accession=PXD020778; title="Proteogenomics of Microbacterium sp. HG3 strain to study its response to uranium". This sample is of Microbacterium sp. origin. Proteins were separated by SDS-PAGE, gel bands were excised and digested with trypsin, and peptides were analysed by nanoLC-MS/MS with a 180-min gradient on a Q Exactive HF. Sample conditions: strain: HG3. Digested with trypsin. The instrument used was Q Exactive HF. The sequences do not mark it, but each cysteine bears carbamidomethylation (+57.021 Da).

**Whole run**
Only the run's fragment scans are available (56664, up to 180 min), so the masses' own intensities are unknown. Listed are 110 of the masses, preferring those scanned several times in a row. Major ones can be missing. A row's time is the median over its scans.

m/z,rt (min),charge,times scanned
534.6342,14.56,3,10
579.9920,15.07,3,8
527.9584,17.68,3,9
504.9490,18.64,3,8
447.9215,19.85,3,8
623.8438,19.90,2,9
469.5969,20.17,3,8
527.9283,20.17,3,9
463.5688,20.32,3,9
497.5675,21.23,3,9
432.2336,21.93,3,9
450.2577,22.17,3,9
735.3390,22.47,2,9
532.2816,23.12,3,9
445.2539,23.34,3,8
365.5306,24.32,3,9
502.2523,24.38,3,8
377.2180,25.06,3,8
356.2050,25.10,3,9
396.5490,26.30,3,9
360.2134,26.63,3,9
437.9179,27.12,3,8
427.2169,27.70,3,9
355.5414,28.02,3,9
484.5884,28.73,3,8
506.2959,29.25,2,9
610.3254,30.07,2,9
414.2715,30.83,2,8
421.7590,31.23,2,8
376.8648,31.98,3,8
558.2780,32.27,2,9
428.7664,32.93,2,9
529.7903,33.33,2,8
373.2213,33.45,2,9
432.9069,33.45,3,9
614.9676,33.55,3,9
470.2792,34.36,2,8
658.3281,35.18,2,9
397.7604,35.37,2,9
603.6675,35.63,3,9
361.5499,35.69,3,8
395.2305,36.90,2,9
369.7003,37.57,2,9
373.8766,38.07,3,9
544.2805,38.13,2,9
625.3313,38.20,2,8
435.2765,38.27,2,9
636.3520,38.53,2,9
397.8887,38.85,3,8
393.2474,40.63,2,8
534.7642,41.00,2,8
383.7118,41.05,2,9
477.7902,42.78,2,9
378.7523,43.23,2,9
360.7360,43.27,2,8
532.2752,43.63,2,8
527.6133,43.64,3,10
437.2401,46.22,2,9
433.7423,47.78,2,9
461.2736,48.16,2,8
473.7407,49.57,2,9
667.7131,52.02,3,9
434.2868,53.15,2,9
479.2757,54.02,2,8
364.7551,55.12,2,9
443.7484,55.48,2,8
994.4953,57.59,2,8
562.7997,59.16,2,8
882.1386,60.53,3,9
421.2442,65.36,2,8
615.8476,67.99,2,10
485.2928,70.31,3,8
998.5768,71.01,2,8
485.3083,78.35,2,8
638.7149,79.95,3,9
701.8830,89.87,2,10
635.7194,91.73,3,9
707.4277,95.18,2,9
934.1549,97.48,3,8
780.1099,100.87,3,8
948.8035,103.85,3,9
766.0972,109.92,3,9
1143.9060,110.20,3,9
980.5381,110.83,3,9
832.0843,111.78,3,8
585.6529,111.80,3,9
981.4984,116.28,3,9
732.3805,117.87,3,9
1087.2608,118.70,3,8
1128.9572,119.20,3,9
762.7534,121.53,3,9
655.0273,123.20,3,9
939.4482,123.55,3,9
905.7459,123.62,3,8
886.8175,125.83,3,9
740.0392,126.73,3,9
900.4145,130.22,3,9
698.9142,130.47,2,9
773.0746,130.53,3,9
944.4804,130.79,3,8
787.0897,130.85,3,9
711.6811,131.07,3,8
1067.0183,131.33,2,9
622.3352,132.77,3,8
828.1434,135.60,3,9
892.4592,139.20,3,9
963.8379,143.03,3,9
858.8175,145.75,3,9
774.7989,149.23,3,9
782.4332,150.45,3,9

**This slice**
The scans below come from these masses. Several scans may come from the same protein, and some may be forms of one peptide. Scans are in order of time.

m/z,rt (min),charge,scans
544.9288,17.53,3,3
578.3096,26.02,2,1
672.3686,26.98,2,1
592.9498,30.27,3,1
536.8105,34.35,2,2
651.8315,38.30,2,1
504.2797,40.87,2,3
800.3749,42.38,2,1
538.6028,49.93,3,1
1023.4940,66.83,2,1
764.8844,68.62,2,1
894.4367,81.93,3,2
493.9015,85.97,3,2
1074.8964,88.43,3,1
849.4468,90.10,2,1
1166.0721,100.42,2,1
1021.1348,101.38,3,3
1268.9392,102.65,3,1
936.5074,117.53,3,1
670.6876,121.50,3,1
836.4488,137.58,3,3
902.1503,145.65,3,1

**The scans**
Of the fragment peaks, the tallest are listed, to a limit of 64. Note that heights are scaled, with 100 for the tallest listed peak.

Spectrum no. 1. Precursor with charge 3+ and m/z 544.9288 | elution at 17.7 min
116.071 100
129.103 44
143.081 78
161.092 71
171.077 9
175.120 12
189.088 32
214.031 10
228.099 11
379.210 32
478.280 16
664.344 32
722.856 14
Fragment assignments: 175.120 = y1, 379.210 = y3, 478.280 = y4, 664.344 = y6, 722.856 = y13^2+, 189.088 = b2, 171.077 = b2-18, 228.099 = b3-18, 161.092 = a2
Candidate: STGDSHREVGEVFGR
Confidence: 90%

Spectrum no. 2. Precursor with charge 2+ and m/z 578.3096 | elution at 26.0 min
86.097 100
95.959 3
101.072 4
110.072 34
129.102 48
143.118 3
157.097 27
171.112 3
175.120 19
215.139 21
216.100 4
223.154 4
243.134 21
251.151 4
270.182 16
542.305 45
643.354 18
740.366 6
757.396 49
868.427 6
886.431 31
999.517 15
Fragment assignments: 175.120 = y1, 542.305 = y5, 643.354 = y6, 757.396 = y7, 886.431 = y8, 999.517 = y9, 157.097 = b2, 270.182 = b3, 740.366 = y7-17, 868.427 = y8-18, 129.102 = a2, 215.139 = internal LE-28, 216.100 = internal NT, 243.134 = internal LE, 86.097 = imm. L/I
Candidate: GVLENTPNGVR
Confidence: 99%

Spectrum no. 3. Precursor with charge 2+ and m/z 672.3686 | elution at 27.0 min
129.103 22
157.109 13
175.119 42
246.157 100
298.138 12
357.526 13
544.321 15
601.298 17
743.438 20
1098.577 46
Fragment assignments: 175.119 = y1, 246.157 = y2, 743.438 = y7, 601.298 = b5, 1098.577 = b10, 157.109 = y1-18
Candidate: RLESDVAVVEAR
Confidence: 90%

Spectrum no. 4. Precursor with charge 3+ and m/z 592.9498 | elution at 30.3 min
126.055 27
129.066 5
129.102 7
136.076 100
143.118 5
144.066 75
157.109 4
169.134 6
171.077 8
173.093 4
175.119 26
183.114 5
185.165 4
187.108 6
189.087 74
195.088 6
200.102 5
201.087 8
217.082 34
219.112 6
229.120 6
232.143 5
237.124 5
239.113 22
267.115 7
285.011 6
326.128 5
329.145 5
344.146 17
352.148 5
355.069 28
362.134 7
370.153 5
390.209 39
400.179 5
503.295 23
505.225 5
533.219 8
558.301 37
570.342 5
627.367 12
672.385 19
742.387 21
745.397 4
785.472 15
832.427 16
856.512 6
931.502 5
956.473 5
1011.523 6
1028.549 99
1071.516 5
Fragment assignments: 175.119 = y1, 390.209 = y3, 503.295 = y4, 745.397 = y6, 832.427 = y7, 931.502 = y8, 1028.549 = y9, 217.082 = b2, 157.109 = y1-18, 1011.523 = y9-17, 362.134 = b3-18, 189.087 = a2, 352.148 = a3, 187.108 = internal VS, 239.113 = internal TH, 370.153 = internal MTH, 533.219 = internal YMTH, 136.076 = imm. Y
Candidate: DTYMTHPVSNQLSQR
Confidence: 99%

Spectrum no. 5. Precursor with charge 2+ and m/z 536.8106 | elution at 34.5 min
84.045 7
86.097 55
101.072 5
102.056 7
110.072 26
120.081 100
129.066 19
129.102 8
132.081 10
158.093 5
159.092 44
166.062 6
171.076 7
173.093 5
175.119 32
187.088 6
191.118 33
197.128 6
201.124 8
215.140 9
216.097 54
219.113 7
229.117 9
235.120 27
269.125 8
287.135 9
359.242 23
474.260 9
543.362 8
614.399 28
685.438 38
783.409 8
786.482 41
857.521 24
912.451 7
Fragment assignments: 175.119 = y1, 359.242 = y3, 543.362 = y5, 614.399 = y6, 685.438 = y7, 786.482 = y8, 857.521 = y9, 216.097 = b2, 287.135 = b3, 158.093 = y1-17, 269.125 = b3-18, 173.093 = internal AT, 86.097 = imm. L/I
Candidate: TNATAAALIAR
Confidence: 99%

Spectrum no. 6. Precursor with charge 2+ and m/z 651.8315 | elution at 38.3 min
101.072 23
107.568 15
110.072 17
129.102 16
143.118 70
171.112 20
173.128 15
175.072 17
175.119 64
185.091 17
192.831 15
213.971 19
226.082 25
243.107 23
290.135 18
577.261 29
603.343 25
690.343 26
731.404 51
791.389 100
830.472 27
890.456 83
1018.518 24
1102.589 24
Fragment assignments: 175.119 = y1, 577.261 = y5, 690.343 = y6, 791.389 = y7, 890.456 = y8, 1018.518 = y10, 171.112 = b2, 143.118 = a2, 243.107 = internal NGA
Candidate: GLNGAVTLSDEAR
Confidence: 90%

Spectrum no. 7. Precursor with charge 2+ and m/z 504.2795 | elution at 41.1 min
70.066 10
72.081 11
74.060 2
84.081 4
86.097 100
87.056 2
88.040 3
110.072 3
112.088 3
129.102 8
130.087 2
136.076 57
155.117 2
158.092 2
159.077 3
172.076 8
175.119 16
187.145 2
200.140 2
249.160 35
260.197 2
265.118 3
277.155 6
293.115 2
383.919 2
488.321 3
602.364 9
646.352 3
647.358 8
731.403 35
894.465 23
Fragment assignments: 175.119 = y1, 488.321 = y4, 602.364 = y5, 731.403 = y6, 894.465 = y7, 277.155 = b2, 158.092 = y1-17, 249.160 = a2, 265.118 = internal YE-28, 293.115 = internal YE, 86.097 = imm. L/I, 87.056 = imm. N, 112.088 = imm. R-17, 136.076 = imm. Y
Candidate: IYENSLLR
Confidence: 99%

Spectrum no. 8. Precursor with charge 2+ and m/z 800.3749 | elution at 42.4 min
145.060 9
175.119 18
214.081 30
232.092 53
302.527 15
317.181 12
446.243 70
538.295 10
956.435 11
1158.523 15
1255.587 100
Fragment assignments: 175.119 = y1, 538.295 = y4, 956.435 = y8, 1158.523 = y10, 1255.587 = y11, 145.060 = b2, 232.092 = b3, 214.081 = b3-18
Candidate: SGSLPTTSTDDYSIR
Confidence: 90%

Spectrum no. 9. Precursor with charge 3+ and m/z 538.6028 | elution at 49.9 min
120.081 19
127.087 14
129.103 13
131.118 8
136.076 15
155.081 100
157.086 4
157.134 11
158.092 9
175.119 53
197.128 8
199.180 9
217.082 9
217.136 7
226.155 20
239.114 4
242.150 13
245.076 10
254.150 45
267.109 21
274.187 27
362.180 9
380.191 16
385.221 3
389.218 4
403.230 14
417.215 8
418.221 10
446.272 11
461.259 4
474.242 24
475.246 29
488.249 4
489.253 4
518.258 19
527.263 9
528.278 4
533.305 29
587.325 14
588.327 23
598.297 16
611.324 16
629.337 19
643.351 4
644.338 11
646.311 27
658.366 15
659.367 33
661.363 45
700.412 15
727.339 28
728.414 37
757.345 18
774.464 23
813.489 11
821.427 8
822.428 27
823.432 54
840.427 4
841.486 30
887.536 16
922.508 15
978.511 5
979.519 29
Fragment assignments: 175.119 = y1, 274.187 = y2, 403.230 = y3, 518.258 = y4, 646.311 = y5, 267.109 = b2, 380.191 = b3, 527.263 = b4, 598.297 = b5, 727.339 = b6, 840.427 = b7, 158.092 = y1-17, 385.221 = y3-18, 757.345 = y6-17, 362.180 = b3-18, 239.114 = a2, 120.081 = imm. F
Candidate: HEIFAELQQDEVR
Confidence: 99%
Further peaks fit a co-eluting peptide: GRGSVATVLIQSGTLR/3 at m/z 538.98, with 446.272 = y4, 533.305 = y5, 629.337 = b7, 661.363 = y6, 841.486 = b9, 887.536 = y8

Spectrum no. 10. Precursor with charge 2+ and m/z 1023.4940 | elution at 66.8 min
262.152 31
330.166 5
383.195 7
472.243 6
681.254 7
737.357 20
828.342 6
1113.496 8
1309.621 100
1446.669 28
Fragment assignments: 262.152 = y2, 681.254 = y6, 828.342 = y7, 1113.496 = y10, 1309.621 = y12, 1446.669 = y13, 330.166 = b3, 472.243 = b5, 737.357 = b7, 383.195 = b4-18
Candidate: DLTAAQHPVATLFGCSDSR
Confidence: 90%

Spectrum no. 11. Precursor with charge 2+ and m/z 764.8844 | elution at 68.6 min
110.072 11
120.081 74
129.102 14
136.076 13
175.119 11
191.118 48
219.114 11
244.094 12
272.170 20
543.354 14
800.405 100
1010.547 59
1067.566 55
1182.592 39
Fragment assignments: 175.119 = y1, 272.170 = y2, 800.405 = y7, 1010.547 = y9, 1067.566 = y10, 1182.592 = y11, 219.114 = b2, 191.118 = a2, 244.094 = internal QD, 120.081 = imm. F
Candidate: AFQDGPLPSGWTPR
Confidence: 99%

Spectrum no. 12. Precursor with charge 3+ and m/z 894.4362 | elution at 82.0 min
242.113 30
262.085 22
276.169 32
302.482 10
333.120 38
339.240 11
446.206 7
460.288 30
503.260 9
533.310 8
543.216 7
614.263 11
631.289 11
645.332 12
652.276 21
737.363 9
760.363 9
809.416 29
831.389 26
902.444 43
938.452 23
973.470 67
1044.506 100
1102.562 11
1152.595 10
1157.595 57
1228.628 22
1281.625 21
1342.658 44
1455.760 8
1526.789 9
Fragment assignments: -
Candidate: unidentified
Some peaks fit a peptide that may have been co-isolated: TCALNALAAAADAAGGVDR/2 at m/z 894.44, with 262.085 = b2, 333.120 = b3, 446.206 = b4, 503.260 = y5, 631.289 = b6, 645.332 = y7, 760.363 = y8, 973.470 = y11, 1044.506 = y12, 1157.595 = y13, 1228.628 = y14, 1455.760 = y16, 1526.789 = y17

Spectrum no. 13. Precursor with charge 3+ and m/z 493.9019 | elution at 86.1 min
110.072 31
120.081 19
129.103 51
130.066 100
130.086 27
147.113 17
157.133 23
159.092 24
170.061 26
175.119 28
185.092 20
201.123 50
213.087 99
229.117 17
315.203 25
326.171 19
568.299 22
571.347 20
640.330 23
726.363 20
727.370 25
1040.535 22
Fragment assignments: -
Candidate: not identified

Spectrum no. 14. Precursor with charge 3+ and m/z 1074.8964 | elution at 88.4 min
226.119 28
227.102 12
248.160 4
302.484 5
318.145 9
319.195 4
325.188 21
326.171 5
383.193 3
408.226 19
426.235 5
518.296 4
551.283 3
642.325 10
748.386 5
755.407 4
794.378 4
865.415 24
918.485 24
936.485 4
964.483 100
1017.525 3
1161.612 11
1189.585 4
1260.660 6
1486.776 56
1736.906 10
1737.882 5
Fragment assignments: 248.160 = y2, 319.195 = y3, 518.296 = y5, 748.386 = y7, 918.485 = y9, 1161.612 = y12, 1260.660 = y13, 1486.776 = y15, 1017.525 = y20^2+, 794.378 = b8, 865.415 = b9, 964.483 = b10, 1189.585 = b12, 1736.906 = b17, 936.485 = a10, 226.119 = internal PQ, 227.102 = internal PE, 325.188 = internal VPQ, 326.171 = internal PEV, 383.193 = internal PEVG, 426.235 = internal PQVT
Candidate: HVATADQAAVPQVTFSIPEVGSVGLTEAQATK
Confidence: 90%

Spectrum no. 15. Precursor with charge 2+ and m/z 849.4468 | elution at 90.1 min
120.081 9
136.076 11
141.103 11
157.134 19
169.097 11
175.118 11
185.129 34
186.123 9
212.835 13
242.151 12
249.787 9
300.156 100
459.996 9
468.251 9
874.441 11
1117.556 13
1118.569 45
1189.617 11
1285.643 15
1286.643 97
Fragment assignments: 175.118 = y1, 1117.556 = y10, 1285.643 = y12, 185.129 = b2, 300.156 = b3, 157.134 = a2, 141.103 = internal PA-28, 169.097 = internal PA, 120.081 = imm. F
Candidate: ALDLPAPFAAEQDLAR
Confidence: 90%

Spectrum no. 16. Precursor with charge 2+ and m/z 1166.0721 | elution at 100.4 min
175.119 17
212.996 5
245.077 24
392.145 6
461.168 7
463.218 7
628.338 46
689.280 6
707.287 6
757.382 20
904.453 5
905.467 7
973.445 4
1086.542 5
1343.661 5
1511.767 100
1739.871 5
Fragment assignments: 175.119 = y1, 628.338 = y6, 1086.542 = y10, 1511.767 = y15, 1739.871 = y17, 245.077 = b2, 392.145 = b3, 707.287 = b6, 461.168 = b4-18, 689.280 = b6-18, 463.218 = internal FSID
Candidate: DEFSIDIPAGTVIETDPAEGVR
Confidence: 90%

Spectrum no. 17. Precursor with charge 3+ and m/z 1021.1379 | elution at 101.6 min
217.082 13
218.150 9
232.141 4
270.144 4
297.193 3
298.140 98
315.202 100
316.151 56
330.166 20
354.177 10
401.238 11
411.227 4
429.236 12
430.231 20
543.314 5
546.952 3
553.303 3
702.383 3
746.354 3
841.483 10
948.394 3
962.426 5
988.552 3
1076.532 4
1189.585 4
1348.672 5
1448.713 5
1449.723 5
Fragment assignments: -
Candidate: no confident match

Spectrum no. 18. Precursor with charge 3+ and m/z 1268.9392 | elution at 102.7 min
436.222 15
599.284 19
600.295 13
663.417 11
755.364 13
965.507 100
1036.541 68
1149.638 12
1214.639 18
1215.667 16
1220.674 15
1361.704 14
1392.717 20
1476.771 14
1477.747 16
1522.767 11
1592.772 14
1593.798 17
Fragment assignments: 436.222 = y4, 599.284 = y5, 755.364 = y7, 965.507 = y9, 1036.541 = y10, 1149.638 = y11, 1220.674 = y12, 1392.717 = y14, 1592.772 = y16, 663.417 = b6, 1214.639 = b11, 1361.704 = b12
Candidate: LTLVHVSSDYVFDGTNDDAYAEGDAIAPLGVYGMTK
Confidence: 90%

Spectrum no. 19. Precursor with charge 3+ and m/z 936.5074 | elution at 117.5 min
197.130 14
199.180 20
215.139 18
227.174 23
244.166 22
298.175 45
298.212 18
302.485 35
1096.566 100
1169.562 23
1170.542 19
Fragment assignments: 244.166 = y2, 1096.566 = y10, 227.174 = b2, 298.212 = b3, 1169.562 = b11, 199.180 = a2, 197.130 = internal VP, 215.139 = internal LT, 298.175 = internal IPS
Candidate: LLAEAGQEDLELTLTIPSFYGTTVPK via the M+1 peak
Confidence: 60%
Could also be: something else, 40%

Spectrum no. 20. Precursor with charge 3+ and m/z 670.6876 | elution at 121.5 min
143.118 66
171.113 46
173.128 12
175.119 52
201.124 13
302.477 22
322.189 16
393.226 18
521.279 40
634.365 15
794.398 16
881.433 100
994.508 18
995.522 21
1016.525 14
Fragment assignments: 175.119 = y1, 322.189 = y2, 393.226 = y3, 521.279 = y4, 634.365 = y5, 794.398 = y6, 881.433 = y7, 994.508 = y8, 171.113 = b2, 1016.525 = b10, 143.118 = a2, 173.128 = internal LS-28, 201.124 = internal LS
Candidate: AVLEGTAFNLLSCIQAFR
Confidence: 99%

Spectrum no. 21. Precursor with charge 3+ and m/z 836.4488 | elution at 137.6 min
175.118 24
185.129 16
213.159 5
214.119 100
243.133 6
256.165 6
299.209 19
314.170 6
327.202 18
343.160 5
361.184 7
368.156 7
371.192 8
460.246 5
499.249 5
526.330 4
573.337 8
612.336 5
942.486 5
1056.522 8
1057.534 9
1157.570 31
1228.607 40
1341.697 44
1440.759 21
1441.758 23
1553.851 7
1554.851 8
Fragment assignments: 175.118 = y1, 361.184 = y3, 460.246 = y4, 573.337 = y5, 942.486 = y8, 1056.522 = y9, 1157.570 = y10, 1228.607 = y11, 1341.697 = y12, 1440.759 = y13, 1553.851 = y14, 214.119 = b3, 327.202 = b4, 299.209 = a4, 185.129 = internal AL, 213.159 = internal LV, 243.133 = internal LE, 256.165 = internal AAL, 314.170 = internal ALE, 371.192 = internal ALEG, 1057.534 = y9 13C, 1441.758 = y13 13C, 1554.851 = y14 13C
Candidate: AAALEGAGAELLVLATNTMHLVADR
Confidence: 99%

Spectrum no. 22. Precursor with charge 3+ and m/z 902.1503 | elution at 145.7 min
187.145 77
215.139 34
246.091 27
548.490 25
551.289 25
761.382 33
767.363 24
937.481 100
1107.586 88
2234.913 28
Fragment assignments: 551.289 = y5, 767.363 = y7, 937.481 = y9, 1107.586 = y11, 215.139 = b2, 187.145 = a2
Candidate: TIVEEANSLGAAVTAAVGLGITDFSAAR
Confidence: 40%
Could also be: TIVEEANSLGAAVTAAVGLGLTDFSAAR, 15%; something else, 45%
These differ only by I and L, which have the same mass.

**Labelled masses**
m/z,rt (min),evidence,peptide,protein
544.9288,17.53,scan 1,STGDSHREVGEVFGR,Amidinotransferase (A0A4Y4BAQ2)
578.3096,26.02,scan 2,GVLENTPNGVR,-
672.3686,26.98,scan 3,RLESDVAVVEAR,Uncharacterized protein (A0A4Y4B8R6)
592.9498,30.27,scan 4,DTYMTHPVSNQLSQR,-
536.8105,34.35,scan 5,TNATAAALIAR,-
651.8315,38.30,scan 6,GLNGAVTLSDEAR,-
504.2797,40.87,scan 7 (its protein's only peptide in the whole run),IYENSLLR,ABC transporter permease (A0ACD4B5Q7) (rests on one peptide)
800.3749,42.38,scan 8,SGSLPTTSTDDYSIR,-
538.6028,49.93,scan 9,HEIFAELQQDEVR,-
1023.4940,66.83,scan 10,DLTAAQHPVATLFGCSDSR,Carbonic anhydrase (A0ACD4B2T9)
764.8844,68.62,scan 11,AFQDGPLPSGWTPR,-
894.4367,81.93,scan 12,unassigned,-
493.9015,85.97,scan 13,unassigned,-
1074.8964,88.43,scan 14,HVATADQAAVPQVTFSIPEVGSVGLTEAQATK,-
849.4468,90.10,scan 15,ALDLPAPFAAEQDLAR,-
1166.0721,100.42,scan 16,DEFSIDIPAGTVIETDPAEGVR,-
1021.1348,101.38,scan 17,unassigned,-
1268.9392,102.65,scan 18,LTLVHVSSDYVFDGTNDDAYAEGDAIAPLGVYGMTK,-
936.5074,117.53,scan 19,LLAEAGQEDLELTLTIPSFYGTTVPK via the M+1 peak (uncertain),-
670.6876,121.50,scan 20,AVLEGTAFNLLSCIQAFR,xylB
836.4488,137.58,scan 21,AAALEGAGAELLVLATNTMHLVADR,-
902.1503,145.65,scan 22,TIVEEANSLGAAVTAAVGLGITDFSAAR (only a guess),"xylB, if the peptide is right"